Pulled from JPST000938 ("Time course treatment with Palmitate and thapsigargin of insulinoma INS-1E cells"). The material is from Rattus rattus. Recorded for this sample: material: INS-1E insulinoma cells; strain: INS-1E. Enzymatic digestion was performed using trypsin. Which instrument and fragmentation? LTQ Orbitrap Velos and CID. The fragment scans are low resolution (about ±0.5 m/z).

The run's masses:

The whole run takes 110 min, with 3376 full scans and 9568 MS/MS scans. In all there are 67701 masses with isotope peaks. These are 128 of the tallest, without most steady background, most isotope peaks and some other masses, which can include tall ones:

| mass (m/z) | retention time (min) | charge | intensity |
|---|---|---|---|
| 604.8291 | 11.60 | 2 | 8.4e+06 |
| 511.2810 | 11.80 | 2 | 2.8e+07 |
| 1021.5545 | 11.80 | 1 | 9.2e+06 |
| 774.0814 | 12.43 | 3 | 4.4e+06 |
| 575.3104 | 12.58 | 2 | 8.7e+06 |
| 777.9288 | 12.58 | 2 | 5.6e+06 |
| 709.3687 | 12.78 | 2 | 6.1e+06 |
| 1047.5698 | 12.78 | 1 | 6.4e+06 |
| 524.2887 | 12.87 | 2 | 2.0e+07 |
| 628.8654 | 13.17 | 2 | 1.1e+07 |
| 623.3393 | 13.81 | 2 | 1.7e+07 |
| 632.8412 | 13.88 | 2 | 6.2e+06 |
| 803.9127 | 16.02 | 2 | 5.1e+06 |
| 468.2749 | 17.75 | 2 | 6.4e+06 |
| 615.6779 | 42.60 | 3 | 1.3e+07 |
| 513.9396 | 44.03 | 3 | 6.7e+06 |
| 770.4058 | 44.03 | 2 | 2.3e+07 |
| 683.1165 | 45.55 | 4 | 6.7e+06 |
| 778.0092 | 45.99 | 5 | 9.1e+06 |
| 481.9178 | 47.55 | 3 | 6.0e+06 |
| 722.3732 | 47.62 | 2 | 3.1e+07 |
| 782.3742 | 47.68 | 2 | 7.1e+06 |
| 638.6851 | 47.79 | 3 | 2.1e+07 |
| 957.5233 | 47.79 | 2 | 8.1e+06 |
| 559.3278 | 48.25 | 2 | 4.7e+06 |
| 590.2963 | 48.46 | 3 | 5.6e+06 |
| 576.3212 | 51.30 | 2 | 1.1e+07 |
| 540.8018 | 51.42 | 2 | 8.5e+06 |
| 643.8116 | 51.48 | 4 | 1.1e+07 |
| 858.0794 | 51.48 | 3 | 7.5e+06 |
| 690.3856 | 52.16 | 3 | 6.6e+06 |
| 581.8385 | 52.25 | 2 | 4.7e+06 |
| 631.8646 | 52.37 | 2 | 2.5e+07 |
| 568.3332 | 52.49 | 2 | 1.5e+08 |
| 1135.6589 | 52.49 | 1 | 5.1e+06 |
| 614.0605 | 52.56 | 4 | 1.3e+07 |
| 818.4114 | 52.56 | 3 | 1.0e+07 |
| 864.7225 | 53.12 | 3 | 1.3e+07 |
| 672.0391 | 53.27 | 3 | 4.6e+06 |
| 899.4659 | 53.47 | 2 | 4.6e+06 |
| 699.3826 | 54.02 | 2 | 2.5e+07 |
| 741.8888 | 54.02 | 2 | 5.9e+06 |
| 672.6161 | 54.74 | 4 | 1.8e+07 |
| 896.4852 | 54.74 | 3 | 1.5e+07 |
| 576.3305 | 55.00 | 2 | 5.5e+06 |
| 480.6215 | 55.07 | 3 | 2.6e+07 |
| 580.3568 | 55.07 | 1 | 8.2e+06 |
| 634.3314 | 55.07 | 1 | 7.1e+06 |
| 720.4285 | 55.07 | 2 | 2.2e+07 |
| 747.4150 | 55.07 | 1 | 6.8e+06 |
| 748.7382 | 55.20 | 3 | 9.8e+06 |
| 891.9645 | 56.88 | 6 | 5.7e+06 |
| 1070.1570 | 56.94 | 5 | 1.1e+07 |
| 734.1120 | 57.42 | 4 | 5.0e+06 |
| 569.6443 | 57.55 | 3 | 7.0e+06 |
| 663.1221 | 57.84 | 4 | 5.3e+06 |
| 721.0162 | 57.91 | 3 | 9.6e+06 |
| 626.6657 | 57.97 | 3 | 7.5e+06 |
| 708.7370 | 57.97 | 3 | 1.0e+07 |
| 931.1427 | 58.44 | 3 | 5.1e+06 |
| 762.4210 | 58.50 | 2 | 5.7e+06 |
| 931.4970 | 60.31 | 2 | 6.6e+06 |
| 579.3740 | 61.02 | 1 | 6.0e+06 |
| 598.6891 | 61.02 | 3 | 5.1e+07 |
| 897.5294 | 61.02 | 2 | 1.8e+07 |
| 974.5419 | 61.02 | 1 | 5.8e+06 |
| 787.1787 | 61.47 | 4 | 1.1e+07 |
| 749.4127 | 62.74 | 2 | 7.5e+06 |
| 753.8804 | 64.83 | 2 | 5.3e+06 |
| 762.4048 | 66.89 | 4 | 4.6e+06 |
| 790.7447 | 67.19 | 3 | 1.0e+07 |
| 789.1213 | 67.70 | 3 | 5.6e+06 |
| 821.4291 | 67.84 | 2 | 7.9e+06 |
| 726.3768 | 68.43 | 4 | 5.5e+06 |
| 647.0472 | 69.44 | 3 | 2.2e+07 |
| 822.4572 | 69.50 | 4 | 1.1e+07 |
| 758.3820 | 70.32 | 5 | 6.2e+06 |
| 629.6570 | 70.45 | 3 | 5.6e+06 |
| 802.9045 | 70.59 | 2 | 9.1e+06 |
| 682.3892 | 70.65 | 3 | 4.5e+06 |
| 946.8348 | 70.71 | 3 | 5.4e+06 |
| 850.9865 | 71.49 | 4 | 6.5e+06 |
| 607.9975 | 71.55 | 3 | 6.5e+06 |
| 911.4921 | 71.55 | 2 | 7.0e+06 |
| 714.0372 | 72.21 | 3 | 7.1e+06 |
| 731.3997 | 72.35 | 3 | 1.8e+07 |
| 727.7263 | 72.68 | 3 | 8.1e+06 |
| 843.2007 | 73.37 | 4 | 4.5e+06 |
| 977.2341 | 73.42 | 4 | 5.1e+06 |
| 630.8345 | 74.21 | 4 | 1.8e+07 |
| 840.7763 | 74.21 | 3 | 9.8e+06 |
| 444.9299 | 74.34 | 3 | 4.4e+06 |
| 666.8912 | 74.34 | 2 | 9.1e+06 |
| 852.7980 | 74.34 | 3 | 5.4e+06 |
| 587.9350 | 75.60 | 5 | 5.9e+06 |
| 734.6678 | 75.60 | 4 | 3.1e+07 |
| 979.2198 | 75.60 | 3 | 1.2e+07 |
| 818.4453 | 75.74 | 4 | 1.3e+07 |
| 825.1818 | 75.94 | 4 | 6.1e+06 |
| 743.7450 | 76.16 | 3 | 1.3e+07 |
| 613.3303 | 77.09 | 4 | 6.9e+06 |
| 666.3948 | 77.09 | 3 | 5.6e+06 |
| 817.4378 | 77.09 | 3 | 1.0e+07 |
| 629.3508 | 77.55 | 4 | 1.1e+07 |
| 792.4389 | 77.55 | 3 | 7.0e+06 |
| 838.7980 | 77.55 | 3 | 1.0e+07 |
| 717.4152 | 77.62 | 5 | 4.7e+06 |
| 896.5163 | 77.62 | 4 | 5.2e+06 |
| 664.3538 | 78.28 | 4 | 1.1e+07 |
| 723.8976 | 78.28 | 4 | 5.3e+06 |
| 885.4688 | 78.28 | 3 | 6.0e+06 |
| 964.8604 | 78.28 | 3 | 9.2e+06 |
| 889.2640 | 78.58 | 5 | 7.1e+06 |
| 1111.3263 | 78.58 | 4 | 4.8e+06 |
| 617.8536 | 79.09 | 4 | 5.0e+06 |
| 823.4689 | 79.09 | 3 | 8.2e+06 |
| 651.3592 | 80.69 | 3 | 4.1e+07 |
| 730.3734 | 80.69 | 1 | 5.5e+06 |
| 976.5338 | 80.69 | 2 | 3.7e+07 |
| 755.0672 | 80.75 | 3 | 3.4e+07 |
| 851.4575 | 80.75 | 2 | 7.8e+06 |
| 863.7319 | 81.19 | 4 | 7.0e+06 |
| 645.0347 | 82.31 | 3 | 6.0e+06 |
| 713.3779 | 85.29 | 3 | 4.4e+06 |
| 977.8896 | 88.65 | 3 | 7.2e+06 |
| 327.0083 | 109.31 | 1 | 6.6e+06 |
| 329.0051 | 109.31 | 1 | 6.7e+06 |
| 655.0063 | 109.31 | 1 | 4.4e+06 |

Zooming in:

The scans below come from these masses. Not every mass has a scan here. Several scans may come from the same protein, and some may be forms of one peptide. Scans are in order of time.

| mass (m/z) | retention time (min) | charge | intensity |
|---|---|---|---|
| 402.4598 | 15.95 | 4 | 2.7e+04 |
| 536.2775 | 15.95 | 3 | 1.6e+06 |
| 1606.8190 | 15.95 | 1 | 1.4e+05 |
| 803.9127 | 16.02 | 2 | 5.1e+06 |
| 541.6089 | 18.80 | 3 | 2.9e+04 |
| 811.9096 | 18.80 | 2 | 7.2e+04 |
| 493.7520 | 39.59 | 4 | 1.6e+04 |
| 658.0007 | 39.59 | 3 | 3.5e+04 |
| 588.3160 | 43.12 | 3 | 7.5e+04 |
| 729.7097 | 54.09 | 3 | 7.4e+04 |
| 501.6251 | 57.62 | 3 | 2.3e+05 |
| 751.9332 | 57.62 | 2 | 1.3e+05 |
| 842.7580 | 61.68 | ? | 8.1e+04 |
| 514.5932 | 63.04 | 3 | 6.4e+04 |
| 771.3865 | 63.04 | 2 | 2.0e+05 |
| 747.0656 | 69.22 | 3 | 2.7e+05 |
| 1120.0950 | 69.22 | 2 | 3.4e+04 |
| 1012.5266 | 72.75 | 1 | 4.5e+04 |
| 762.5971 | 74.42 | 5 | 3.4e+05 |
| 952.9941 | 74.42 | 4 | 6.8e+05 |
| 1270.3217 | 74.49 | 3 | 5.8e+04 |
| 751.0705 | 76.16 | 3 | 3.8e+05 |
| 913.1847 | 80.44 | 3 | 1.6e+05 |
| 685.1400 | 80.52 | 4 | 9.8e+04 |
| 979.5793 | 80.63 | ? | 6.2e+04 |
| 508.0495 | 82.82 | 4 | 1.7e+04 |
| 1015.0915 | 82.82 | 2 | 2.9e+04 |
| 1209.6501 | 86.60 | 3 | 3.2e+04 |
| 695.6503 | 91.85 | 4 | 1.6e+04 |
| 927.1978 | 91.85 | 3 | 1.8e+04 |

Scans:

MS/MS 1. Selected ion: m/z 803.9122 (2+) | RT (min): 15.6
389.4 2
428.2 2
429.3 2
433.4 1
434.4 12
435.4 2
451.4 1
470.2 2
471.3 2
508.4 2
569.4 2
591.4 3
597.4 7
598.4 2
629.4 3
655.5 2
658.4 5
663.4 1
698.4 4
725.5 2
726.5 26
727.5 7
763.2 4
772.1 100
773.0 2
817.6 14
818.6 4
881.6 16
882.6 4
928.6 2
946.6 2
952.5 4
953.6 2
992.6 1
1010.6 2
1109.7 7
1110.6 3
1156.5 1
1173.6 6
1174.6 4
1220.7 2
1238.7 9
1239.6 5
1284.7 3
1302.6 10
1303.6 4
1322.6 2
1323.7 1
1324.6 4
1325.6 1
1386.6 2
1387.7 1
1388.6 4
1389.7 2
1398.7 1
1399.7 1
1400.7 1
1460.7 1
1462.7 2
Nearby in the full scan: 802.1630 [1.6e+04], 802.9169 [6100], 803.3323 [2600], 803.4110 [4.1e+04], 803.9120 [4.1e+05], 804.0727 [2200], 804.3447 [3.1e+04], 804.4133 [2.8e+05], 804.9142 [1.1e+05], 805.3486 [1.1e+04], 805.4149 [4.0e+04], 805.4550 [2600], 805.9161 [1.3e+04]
Hits:
1. (itraq8)-EYEPEM(ox)GK(itraq8), 99%
Peaks accounted for: b1 at 434.4, b1 M+1 at 435.4, y1 at 451.4, y2 at 508.4, b2 at 597.4, b2 M+1 at 598.4, y3 at 655.5, a3 at 698.4, b3 at 726.5, b3 M+1 at 727.5, y5 at 881.6, y5 M+1 at 882.6, b5 at 952.5, b5 M+1 at 953.6, y7 at 1173.6, y7 M+1 at 1174.6

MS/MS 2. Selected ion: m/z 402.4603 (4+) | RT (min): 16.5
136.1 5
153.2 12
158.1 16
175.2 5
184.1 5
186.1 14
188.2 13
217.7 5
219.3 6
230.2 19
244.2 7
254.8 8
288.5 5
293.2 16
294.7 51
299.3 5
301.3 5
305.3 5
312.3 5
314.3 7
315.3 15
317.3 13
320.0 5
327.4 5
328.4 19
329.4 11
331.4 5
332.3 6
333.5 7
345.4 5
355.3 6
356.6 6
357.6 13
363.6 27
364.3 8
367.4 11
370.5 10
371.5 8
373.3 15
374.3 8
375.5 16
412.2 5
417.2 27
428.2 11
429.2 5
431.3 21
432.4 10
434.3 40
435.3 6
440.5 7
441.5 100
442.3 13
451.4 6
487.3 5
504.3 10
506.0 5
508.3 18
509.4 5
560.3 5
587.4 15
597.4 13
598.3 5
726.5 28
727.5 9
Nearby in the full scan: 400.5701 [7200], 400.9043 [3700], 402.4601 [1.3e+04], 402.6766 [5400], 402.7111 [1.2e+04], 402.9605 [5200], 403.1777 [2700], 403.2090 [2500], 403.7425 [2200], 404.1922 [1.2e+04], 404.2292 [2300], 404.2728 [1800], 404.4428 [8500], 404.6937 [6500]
The same neutral mass as scan 1, in a different charge state. The peaks in common include that scan's b1, b2, b3, y1 and y2.
Hits:
1. (itraq8)-EYEPEM(ox)GK(itraq8), 98%
Peaks accounted for: immonium Y at 136.1, y2(2+) at 254.8, y3(2+) at 328.4, b4(2+) at 412.2, b1 at 434.3, b1 M+1 at 435.3, y5(2+) at 441.5, y1 at 451.4, y6(2+) at 506.0, y2 at 508.3, y2 M+1 at 509.4, y7(2+) at 587.4, b2 at 597.4, b2 M+1 at 598.3, b3 at 726.5, b3 M+1 at 727.5

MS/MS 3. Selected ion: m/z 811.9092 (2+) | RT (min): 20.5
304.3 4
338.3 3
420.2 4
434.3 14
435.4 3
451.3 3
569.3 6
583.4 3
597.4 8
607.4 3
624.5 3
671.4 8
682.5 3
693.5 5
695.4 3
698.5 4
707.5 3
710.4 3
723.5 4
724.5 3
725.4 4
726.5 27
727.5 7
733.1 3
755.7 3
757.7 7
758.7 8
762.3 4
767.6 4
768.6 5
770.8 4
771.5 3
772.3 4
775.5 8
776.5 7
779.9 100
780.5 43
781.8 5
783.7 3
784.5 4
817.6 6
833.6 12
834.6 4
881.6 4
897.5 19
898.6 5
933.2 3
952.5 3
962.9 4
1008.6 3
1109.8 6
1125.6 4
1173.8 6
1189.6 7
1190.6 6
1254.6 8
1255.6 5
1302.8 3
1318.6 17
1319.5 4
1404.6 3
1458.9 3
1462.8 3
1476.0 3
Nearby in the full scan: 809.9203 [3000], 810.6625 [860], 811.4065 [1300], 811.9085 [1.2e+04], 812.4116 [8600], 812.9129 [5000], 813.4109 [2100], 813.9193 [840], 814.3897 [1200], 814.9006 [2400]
Relative to scan 2, this peptide measures about 15.99 Da heavier. Recurring here: that scan's b1, b2, b3 and y1.
Hits:
1. (itraq8)-EYEPEM(diox)GK(itraq8), 90%
Peaks accounted for: b1 at 434.3, b1 M+1 at 435.4, y1 at 451.3, a2 at 569.3, b2 at 597.4, y3 at 671.4, a3 at 698.5, b3 at 726.5, b3 M+1 at 727.5, y5 at 897.5, y5 M+1 at 898.6, b5 at 952.5, y6-H2O at 1008.6, y7 at 1189.6, y7 M+1 at 1190.6

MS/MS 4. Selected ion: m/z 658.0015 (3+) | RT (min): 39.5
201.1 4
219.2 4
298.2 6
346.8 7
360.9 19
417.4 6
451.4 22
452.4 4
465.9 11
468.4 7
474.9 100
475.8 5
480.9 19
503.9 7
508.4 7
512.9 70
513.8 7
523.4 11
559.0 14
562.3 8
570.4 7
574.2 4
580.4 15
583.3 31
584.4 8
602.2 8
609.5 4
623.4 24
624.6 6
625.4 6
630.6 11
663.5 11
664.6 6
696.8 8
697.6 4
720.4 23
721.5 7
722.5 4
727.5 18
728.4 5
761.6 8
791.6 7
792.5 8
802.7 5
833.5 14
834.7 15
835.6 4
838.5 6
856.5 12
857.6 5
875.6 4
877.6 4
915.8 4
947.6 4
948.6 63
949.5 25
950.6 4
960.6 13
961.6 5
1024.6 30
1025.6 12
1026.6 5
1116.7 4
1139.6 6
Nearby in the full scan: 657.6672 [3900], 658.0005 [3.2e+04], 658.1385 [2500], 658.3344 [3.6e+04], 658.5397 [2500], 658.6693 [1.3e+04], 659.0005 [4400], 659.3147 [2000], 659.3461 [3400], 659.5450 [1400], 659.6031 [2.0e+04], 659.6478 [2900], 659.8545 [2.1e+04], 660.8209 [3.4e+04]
Hits:
1. (itraq8)-YDHLDPAEM(ox)EK(itraq8), 99%
Peaks accounted for: b3(2+) at 360.9, b4(2+) at 417.4, y1 at 451.4, y1 M+1 at 452.4, b5-H2O(2+) at 465.9, b1 at 468.4, b5(2+) at 474.9, y6(2+) at 512.9, b6(2+) at 523.4, b7(2+) at 559.0, y7(2+) at 570.4, y2 at 580.4, b2 at 583.3, b2 M+1 at 584.4, b8(2+) at 623.4, b9(2+) at 696.8, b3 at 720.4, b3 M+1 at 721.5, y3 at 727.5, y3 M+1 at 728.4, b10(2+) at 761.6, b4 at 833.5, y4-H2O at 838.5, y4 at 856.5, y4 M+1 at 857.6, b5 at 948.6, b5 M+1 at 949.5, y6 at 1024.6, y6 M+1 at 1025.6, b7 at 1116.7, y7 at 1139.6

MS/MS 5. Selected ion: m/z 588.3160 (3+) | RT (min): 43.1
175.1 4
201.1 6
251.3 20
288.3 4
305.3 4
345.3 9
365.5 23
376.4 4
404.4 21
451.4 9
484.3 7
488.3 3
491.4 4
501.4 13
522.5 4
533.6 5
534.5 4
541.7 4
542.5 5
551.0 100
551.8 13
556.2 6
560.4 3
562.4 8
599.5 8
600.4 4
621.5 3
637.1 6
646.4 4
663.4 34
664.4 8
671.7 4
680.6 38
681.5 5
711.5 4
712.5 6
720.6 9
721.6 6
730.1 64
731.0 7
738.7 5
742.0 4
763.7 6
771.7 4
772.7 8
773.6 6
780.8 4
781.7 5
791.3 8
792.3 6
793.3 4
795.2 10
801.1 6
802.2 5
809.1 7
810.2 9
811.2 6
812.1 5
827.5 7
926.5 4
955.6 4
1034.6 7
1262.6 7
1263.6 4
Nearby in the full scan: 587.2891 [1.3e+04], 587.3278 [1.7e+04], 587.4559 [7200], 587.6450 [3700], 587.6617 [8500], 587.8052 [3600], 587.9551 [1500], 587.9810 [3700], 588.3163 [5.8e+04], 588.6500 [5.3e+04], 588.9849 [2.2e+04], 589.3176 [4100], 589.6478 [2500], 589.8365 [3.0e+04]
Hits:
1. (itraq8)-VSGDGAQDLDRGLR, 99%
Peaks accounted for: y1 at 175.1, y4(2+) at 251.3, y2 at 288.3, y3 at 345.3, y6(2+) at 365.5, a1 at 376.4, b1 at 404.4, b7-H2O(2+) at 451.4, y4-NH3 at 484.3, b2 at 491.4, y4 at 501.4, y9(2+) at 522.5, y10(2+) at 551.0, y11-H2O(2+) or y5-NH3 at 599.5, y12(2+) at 637.1, b4 at 663.4, b4 M+1 at 664.4, y13(2+) at 680.6, y6-H2O at 711.5, y6-NH3 at 712.5, b5 at 720.6, b12(2+) at 738.7, b13(2+) at 795.2, y7-NH3 at 827.5, y8-NH3 at 955.6, b8 at 1034.6, b10 at 1262.6, b10 M+1 at 1263.6

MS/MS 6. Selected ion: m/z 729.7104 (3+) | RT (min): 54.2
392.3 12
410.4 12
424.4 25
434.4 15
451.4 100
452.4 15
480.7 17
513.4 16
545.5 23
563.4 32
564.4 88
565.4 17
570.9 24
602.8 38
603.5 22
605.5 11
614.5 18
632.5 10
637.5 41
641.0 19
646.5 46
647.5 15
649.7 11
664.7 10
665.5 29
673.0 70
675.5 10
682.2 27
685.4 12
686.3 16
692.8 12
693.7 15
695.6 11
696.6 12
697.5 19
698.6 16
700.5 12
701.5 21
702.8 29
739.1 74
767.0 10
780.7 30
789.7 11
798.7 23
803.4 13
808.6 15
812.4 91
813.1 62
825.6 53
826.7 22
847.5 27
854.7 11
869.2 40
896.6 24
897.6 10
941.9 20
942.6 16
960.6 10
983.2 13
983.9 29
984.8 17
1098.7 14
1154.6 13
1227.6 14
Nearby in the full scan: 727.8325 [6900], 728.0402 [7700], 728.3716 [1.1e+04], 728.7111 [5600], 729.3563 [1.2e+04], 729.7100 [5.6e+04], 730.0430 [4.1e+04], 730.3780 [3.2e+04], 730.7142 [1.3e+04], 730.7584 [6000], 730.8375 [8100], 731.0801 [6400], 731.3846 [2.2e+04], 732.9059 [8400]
Hits:
1. (itraq8)-EEM(ox)HLEDSANFIK(itraq8), 98%
Peaks accounted for: b4(2+) at 424.4, b1 or y1-NH3 at 434.4, y1 at 451.4, y1 M+1 at 452.4, b6(2+) at 545.5, b2 at 563.4, y2 at 564.4, y2 M+1 at 565.4, b7(2+) at 602.8, y8(2+) at 614.5, b8-H2O(2+) at 637.5, b8(2+) at 646.5, b9-H2O(2+) at 673.0, b9(2+) at 682.2, b10(2+) at 739.1, y4-NH3 at 808.6, b11(2+) at 812.4, y11(2+) at 813.1, y4 at 825.6, y4 M+1 at 826.7, b4 at 847.5, b12(2+) at 869.2, y5 at 896.6, y5 M+1 at 897.6, b5-H2O at 942.6, b5 at 960.6, y7 at 1098.7

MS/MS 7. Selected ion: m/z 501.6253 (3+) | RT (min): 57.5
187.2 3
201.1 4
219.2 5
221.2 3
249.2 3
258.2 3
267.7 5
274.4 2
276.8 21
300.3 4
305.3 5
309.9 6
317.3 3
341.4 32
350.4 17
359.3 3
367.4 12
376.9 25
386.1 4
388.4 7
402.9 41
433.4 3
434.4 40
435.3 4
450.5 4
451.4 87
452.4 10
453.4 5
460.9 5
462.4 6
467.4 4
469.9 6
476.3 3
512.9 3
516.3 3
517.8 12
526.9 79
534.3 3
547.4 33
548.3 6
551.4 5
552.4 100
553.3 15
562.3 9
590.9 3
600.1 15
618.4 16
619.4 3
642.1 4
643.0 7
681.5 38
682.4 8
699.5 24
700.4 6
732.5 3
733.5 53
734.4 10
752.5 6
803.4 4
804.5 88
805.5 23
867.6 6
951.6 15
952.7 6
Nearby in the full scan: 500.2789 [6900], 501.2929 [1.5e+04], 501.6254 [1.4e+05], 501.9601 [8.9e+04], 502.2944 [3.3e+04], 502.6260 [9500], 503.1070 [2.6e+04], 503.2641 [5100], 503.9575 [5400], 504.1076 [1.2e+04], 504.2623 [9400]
Hits:
1. (itraq8)-EIADAFTK(itraq8), 99%
Peaks accounted for: y2(2+) at 276.8, y3(2+) at 350.4, b4(2+) at 367.4, y4-H2O(2+) at 376.9, b5(2+) at 402.9, y1-H2O at 433.4, y1 at 451.4, y1 M+1 at 452.4, b6(2+) at 476.3, b7-H2O(2+) at 517.8, b7(2+) at 526.9, b2 at 547.4, b2 M+1 at 548.3, y2 at 552.4, y2 M+1 at 553.3, b3 at 618.4, b3 M+1 at 619.4, y3-H2O at 681.5, y3 at 699.5, y3 M+1 at 700.4, b4 at 733.5, b4 M+1 at 734.4, y4-H2O at 752.5, b5 at 804.5, b5 M+1 at 805.5, y5-H2O at 867.6, b6 at 951.6, b6 M+1 at 952.7

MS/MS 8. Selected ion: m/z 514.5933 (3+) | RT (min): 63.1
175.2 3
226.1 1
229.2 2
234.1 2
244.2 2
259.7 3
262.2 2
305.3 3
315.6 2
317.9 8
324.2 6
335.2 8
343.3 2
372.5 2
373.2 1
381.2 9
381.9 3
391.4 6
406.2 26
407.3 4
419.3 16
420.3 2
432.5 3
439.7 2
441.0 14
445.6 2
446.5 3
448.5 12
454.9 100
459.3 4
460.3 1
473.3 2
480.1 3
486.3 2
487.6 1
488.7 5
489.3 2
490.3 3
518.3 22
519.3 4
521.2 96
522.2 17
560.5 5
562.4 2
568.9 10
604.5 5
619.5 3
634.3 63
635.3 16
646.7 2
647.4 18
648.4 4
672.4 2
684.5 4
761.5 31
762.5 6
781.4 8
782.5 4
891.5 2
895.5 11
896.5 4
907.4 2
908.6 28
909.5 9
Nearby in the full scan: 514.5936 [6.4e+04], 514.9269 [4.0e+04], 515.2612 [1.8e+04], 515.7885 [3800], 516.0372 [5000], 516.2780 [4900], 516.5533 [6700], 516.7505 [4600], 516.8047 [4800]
Hits:
1. (itraq8)-NVENFLDAC(cam)R, 99%
Peaks accounted for: y1 at 175.2, y5(2+) at 317.9, y2 at 335.2, b4(2+) at 381.2, y3 at 406.2, y3 M+1 at 407.3, b1 at 419.3, b1 M+1 at 420.3, y7(2+) at 448.5, b5(2+) at 454.9, a2 at 490.3, b2 at 518.3, b2 M+1 at 519.3, y4 at 521.2, y4 M+1 at 522.2, y9(2+) at 562.4, b7(2+) at 568.9, b8(2+) at 604.5, a3 at 619.5, y5 at 634.3, y5 M+1 at 635.3, b3 at 647.4, b3 M+1 at 648.4, b9(2+) at 684.5, b4 at 761.5, b4 M+1 at 762.5, y6 at 781.4, y6 M+1 at 782.5, b5-NH3 at 891.5, y7 at 895.5, y7 M+1 at 896.5, b5 at 908.6, b5 M+1 at 909.5

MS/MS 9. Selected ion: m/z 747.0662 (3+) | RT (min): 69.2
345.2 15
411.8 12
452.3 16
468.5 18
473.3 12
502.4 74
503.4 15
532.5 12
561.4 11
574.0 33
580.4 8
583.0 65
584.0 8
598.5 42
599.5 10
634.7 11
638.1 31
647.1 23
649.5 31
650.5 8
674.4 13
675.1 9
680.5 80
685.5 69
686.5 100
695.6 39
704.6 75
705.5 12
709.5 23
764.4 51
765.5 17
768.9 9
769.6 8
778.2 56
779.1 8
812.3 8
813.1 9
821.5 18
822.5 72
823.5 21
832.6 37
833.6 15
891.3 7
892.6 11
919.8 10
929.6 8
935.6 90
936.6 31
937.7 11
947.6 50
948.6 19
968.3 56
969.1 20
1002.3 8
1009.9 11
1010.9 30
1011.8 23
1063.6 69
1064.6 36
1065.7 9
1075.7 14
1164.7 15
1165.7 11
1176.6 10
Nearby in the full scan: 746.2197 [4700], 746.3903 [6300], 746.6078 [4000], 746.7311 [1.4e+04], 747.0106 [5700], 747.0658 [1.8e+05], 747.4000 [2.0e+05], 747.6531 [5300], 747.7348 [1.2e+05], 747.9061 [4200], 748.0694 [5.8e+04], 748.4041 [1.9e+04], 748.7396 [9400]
Hits:
1. (itraq8)-M(ox)QELLQTQDFSK(itraq8)F, 99%
Peaks accounted for: b1 at 452.3, b6(2+) at 532.5, b7-H2O(2+) at 574.0, b2 at 580.4, b7(2+) at 583.0, y2 at 598.5, y2 M+1 at 599.5, b8-H2O(2+) at 638.1, b8(2+) at 647.1, y3 at 685.5, b9-H2O(2+) at 695.6, b9(2+) at 704.6, b3 or y9(2+) at 709.5, b10(2+) at 778.2, b11(2+) or y11-H2O(2+) at 821.5, b4 at 822.5, b4 M+1 at 823.5, y4 at 832.6, y4 M+1 at 833.6, y5-H2O at 929.6, b5 at 935.6, b5 M+1 at 936.6, y5 at 947.6, y5 M+1 at 948.6, b6 at 1063.6, b6 M+1 at 1064.6, y6 at 1075.7, b7 at 1164.7, b7 M+1 at 1165.7, y7 at 1176.6

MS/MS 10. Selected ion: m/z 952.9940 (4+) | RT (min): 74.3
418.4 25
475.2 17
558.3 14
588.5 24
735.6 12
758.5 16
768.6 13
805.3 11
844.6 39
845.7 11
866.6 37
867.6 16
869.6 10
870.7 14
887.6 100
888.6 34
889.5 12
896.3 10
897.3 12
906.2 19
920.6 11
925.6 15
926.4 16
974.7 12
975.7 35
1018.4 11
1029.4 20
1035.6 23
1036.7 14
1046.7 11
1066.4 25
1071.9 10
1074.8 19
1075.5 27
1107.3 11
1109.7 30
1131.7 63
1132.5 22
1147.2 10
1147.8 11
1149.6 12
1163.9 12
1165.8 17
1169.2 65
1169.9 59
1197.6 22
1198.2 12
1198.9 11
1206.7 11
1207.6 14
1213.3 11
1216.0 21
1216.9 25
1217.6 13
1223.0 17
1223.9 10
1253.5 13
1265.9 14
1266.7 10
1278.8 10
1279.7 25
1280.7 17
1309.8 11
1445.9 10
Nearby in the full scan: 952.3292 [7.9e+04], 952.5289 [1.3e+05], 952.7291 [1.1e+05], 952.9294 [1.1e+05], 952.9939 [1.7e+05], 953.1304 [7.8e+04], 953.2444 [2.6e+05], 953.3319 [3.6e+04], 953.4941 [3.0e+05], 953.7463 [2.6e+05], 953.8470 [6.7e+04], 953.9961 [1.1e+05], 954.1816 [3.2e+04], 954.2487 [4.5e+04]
Hits:
1. (itraq8)-IGIFGQDEDVTSK(itraq8)AFTGREFDELSPSAQR, 99%
Peaks accounted for: b1 at 418.4, y5 at 558.3, b3 at 588.5, b4 at 735.6, y7 at 758.5, b18(3+) or y20(3+) at 844.6, y15(2+) at 870.7, y8 at 887.6, y8 M+1 at 888.6, y16(2+) at 906.2, b6 at 920.6, b7 or b14(2+) at 1035.6, y28(3+) at 1131.7, y10 at 1149.6, y18(2+) at 1165.8, b27(3+) at 1169.9, y20(2+) at 1265.9, b9 at 1279.7, b9 M+1 at 1280.7

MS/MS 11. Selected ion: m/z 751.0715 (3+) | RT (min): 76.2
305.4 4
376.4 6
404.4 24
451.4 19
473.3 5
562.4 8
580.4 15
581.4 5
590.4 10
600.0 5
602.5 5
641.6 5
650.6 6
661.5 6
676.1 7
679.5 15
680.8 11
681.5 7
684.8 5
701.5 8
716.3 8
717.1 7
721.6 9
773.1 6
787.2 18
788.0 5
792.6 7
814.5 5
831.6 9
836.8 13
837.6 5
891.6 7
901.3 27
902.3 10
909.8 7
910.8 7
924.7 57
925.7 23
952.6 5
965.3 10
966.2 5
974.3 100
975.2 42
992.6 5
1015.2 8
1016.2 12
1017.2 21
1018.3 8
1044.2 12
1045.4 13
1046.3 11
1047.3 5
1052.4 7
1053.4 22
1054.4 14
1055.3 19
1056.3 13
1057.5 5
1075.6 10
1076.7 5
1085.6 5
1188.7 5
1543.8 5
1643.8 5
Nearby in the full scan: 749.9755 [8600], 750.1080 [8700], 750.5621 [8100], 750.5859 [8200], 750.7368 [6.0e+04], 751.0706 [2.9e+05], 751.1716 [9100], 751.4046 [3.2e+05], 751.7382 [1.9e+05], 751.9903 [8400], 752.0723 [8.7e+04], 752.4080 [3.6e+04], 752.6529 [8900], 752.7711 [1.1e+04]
Hits: unassigned

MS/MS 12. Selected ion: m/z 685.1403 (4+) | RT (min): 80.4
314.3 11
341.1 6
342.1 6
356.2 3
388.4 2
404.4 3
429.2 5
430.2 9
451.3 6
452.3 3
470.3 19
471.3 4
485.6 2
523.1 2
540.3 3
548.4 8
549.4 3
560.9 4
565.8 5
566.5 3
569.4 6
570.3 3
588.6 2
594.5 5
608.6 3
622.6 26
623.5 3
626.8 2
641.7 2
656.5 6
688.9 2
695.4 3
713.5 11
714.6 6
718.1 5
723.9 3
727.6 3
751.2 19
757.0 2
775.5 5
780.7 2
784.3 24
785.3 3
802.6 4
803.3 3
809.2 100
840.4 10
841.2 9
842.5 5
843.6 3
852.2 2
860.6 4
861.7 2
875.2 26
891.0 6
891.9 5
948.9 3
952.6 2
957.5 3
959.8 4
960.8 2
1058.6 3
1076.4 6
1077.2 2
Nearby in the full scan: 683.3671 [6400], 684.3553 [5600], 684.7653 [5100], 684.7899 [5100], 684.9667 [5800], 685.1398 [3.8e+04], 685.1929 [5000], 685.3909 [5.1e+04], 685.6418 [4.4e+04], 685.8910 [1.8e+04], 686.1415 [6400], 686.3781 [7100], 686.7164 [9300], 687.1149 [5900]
Hits:
1. (itraq8)-ERLQELGLLPLLTDEGSVRPTP, 99%
Peaks accounted for: y3 at 314.3, y4 at 470.3, y4 M+1 at 471.3, y5 at 569.4, y5 M+1 at 570.3, b8(2+) at 622.6, y6 at 656.5, y7-H2O at 695.4, y7 at 713.5, y7 M+1 at 714.6, b11(2+) at 784.3, b19(3+) at 809.2, b12(2+) at 840.4, y8 at 842.5, y8 M+1 at 843.6, b21(3+) at 875.2, y9 at 957.5, y10 at 1058.6

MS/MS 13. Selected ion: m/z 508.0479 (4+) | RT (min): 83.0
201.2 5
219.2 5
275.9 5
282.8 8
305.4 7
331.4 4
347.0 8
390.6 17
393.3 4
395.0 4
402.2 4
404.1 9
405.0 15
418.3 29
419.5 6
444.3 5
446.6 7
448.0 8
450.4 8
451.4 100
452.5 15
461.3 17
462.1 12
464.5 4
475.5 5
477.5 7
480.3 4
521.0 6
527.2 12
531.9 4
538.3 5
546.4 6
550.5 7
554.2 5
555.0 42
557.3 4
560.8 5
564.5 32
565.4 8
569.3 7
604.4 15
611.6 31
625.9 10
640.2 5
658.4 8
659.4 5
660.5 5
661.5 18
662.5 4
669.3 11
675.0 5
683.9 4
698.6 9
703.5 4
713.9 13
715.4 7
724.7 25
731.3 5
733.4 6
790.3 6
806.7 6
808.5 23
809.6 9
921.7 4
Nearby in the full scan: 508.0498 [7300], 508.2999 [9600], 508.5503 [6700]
Hits:
1. (itraq8)-IGEGFLTDLSQLK(itraq8), 99%
Peaks accounted for: y2(2+) at 282.8, y3(2+) at 347.0, b5(2+) at 405.0, b1 at 418.3, b1 M+1 at 419.5, y1 at 451.4, y1 M+1 at 452.5, b6(2+) at 461.3, b2 at 475.5, y7(2+) at 555.0, y2 at 564.5, y2 M+1 at 565.4, b8(2+) at 569.3, b3 at 604.4, y8(2+) at 611.6, b9(2+) at 625.9, b4 at 661.5, b4 M+1 at 662.5, b10(2+) at 669.3, y10(2+) at 713.9, b11-H2O(2+) at 724.7, b11(2+) at 733.4, y12(2+) at 806.7, b5 at 808.5, b5 M+1 at 809.6, b6 at 921.7

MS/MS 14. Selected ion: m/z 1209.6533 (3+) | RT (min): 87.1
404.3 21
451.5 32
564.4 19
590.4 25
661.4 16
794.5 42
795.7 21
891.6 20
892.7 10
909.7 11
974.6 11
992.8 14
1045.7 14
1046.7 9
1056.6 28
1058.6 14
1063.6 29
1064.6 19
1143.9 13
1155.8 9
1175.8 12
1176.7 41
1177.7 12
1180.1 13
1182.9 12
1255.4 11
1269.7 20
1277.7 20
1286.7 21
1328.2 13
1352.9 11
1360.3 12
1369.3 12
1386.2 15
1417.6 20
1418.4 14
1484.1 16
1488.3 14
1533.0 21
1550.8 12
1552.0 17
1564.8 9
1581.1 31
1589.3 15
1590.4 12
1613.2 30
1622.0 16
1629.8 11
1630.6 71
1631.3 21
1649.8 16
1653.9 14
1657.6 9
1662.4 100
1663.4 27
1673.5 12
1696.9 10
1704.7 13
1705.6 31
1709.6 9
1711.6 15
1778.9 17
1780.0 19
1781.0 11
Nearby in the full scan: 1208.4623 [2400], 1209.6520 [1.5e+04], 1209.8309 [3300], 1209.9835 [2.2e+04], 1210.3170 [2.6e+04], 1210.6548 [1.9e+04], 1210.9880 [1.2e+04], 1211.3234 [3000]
Hits:
1. (itraq8)-VGEATETALTC(cam)LVEK(itraq8)M(ox)NVFDTELK(itraq8), 99%
Peaks accounted for: b1 at 404.3, y1 at 451.5, y2 at 564.4, b3 at 590.4, b4 at 661.4, y4 at 794.5, y4 M+1 at 795.7, b6 or y5-H2O at 891.6, y5 at 909.7, b7-H2O at 974.6, y6 at 1056.6, b8 at 1063.6, b8 M+1 at 1064.6, y7 at 1155.8, y14(2+) at 1175.8, b9 at 1176.7, b9 M+1 at 1177.7, b16(2+) at 1180.1, y8 at 1269.7, b10 at 1277.7, b20(2+) at 1417.6, y20(2+) at 1484.1, b12 at 1550.8, b23(2+) at 1589.3, b13 at 1649.8, b14 at 1778.9, b14 M+1 at 1780.0

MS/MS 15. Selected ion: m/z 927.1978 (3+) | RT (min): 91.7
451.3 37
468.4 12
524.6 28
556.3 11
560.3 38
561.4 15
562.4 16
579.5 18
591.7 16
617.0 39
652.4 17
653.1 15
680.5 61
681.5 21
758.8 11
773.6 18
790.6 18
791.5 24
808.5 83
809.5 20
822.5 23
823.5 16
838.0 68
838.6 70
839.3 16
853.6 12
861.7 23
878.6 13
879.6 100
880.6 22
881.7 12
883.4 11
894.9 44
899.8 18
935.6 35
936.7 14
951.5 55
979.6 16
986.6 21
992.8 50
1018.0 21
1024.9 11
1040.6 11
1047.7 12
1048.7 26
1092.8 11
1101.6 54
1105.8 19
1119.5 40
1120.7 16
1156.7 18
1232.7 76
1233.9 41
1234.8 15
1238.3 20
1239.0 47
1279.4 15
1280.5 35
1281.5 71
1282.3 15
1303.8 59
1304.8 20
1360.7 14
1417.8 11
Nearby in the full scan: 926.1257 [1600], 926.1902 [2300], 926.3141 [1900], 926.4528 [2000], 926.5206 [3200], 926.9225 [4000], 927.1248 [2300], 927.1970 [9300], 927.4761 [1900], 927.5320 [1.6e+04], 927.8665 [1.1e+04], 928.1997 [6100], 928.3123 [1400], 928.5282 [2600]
Hits:
1. (itraq8)-M(ox)ADAIILAIAGGQELLAQTQK(itraq8), 99%
Peaks accounted for: y1 at 451.3, y2-NH3 at 562.4, y2 at 579.5, b10(2+) at 652.4, y3 at 680.5, y3 M+1 at 681.5, b13(2+) at 773.6, y4-H2O at 790.6, y4-NH3 at 791.5, y4 at 808.5, y4 M+1 at 809.5, b5 at 822.5, b5 M+1 at 823.5, b14(2+) at 838.0, y5 at 879.6, y5 M+1 at 880.6, b15(2+) at 894.9, b6 at 935.6, b6 M+1 at 936.7, b16(2+) at 951.5, y16(2+) at 979.6, b17(2+) at 986.6, y6 at 992.8, b7 at 1048.7, b19(2+) at 1101.6, y7 at 1105.8, b9 at 1232.7, b9 M+1 at 1233.9, y8 at 1234.8, b10 at 1303.8, b10 M+1 at 1304.8, b11 at 1360.7, b12 at 1417.8

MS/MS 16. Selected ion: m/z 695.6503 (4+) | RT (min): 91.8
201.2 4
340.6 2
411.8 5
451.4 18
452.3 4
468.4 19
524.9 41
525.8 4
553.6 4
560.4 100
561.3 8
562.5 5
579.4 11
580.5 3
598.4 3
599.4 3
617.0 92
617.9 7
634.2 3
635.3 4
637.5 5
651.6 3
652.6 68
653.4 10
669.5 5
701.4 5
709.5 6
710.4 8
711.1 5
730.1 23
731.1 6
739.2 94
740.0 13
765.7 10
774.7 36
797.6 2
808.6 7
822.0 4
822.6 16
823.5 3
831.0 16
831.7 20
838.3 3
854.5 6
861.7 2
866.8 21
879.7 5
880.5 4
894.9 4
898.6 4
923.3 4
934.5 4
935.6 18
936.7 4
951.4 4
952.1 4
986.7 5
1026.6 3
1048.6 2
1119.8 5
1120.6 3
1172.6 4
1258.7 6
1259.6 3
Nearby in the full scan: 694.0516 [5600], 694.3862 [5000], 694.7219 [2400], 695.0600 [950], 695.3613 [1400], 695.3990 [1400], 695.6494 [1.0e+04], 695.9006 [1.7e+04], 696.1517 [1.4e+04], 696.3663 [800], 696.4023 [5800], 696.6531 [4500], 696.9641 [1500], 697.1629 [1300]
The same neutral mass as scan 15, in a different charge state and at about the same time. Shared peaks include that scan's b6, b7, b10(2+), b17(2+), y1, y2, y4 and y5.
Hits:
1. (itraq8)-M(ox)ADAIILAIAGGQELLAQTQK(itraq8), 99%
Peaks accounted for: y1 at 451.4, b6(2+) at 468.4, b7(2+) at 524.9, b8(2+) at 560.4, y2 at 579.4, y2 M+1 at 580.5, b9(2+) at 617.0, b10(2+) at 652.6, y10(2+) at 710.4, y11-H2O(2+) at 730.1, y11(2+) at 739.2, y12-H2O(2+) at 765.7, y12(2+) at 774.7, y4 at 808.6, b5 at 822.6, b5 M+1 at 823.5, y13(2+) at 831.0, y14(2+) at 866.8, y5 at 879.7, y5 M+1 at 880.5, y15(2+) at 923.3, b6 at 935.6, b6 M+1 at 936.7, b17(2+) at 986.7, b7 at 1048.6, b8 at 1119.8, b8 M+1 at 1120.6

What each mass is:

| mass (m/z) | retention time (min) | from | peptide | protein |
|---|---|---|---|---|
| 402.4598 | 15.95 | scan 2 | (itraq8)-EYEPEM(ox)GK(itraq8) | Atp2a2 (or a close relative) |
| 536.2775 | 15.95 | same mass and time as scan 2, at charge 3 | (itraq8)-EYEPEM(ox)GK(itraq8) | Atp2a2 (or a close relative) |
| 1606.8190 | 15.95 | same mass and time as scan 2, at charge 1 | (itraq8)-EYEPEM(ox)GK(itraq8) | Atp2a2 (or a close relative) |
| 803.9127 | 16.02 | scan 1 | (itraq8)-EYEPEM(ox)GK(itraq8) | Atp2a2 (or a close relative) |
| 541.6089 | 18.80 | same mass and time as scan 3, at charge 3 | (itraq8)-EYEPEM(diox)GK(itraq8) | Atp2a2 (or a close relative) |
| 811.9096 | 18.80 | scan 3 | (itraq8)-EYEPEM(diox)GK(itraq8) | Atp2a2 (or a close relative) |
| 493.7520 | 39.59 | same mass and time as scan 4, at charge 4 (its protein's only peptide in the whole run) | (itraq8)-YDHLDPAEM(ox)EK(itraq8) | Hspa4l (rests on one peptide) |
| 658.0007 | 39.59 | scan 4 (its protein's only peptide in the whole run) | (itraq8)-YDHLDPAEM(ox)EK(itraq8) | Hspa4l (rests on one peptide) |
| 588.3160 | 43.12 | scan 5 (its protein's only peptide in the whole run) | (itraq8)-VSGDGAQDLDRGLR | Irs2 (rests on one peptide) |
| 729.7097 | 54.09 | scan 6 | (itraq8)-EEM(ox)HLEDSANFIK(itraq8) | Atp2a2 |
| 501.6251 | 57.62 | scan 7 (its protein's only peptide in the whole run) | (itraq8)-EIADAFTK(itraq8) | Aldh9a1 (rests on one peptide) |
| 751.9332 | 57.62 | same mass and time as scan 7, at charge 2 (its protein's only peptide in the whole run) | (itraq8)-EIADAFTK(itraq8) | Aldh9a1 (rests on one peptide) |
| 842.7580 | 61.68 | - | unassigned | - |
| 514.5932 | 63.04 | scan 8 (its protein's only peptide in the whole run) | (itraq8)-NVENFLDAC(cam)R | Lrch3 (rests on one peptide) |
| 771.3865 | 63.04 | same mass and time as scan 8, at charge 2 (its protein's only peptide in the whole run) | (itraq8)-NVENFLDAC(cam)R | Lrch3 (rests on one peptide) |
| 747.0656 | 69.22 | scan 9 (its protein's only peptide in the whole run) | (itraq8)-M(ox)QELLQTQDFSK(itraq8)F | Ehd1 (rests on one peptide) |
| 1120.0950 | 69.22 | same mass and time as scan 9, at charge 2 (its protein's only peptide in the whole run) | (itraq8)-M(ox)QELLQTQDFSK(itraq8)F | Ehd1 (rests on one peptide) |
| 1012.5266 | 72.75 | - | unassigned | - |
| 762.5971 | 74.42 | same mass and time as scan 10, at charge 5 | (itraq8)-IGIFGQDEDVTSK(itraq8)AFTGREFDELSPSAQR | Atp2a2 |
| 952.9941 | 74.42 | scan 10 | (itraq8)-IGIFGQDEDVTSK(itraq8)AFTGREFDELSPSAQR | Atp2a2 |
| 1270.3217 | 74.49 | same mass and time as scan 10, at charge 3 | (itraq8)-IGIFGQDEDVTSK(itraq8)AFTGREFDELSPSAQR | Atp2a2 |
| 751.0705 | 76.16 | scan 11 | unassigned | - |
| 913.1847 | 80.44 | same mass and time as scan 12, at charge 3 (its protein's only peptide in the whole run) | (itraq8)-ERLQELGLLPLLTDEGSVRPTP | Smug1 (rests on one peptide) |
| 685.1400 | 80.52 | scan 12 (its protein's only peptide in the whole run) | (itraq8)-ERLQELGLLPLLTDEGSVRPTP | Smug1 (rests on one peptide) |
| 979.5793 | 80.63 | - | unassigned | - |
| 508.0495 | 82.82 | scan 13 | (itraq8)-IGEGFLTDLSQLK(itraq8) | Pygb |
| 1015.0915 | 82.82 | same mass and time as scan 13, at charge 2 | (itraq8)-IGEGFLTDLSQLK(itraq8) | Pygb |
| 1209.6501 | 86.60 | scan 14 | (itraq8)-VGEATETALTC(cam)LVEK(itraq8)M(ox)NVFDTELK(itraq8) | Atp2a2 |
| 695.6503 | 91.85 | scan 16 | (itraq8)-M(ox)ADAIILAIAGGQELLAQTQK(itraq8) | Sec31a |
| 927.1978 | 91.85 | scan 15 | (itraq8)-M(ox)ADAIILAIAGGQELLAQTQK(itraq8) | Sec31a |

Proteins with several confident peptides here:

- Scans 1, 2, 3, 6, 10 and 14: 4 peptides of Sarcoplasmic/endoplasmic reticulum calcium ATPase 2 (Atp2a2, P11507, Rattus norvegicus). These scans cover residues 121-128, 437-460, 573-585 and 638-666 of its 1043 residues. 1 of the peptides could also come from a close relative.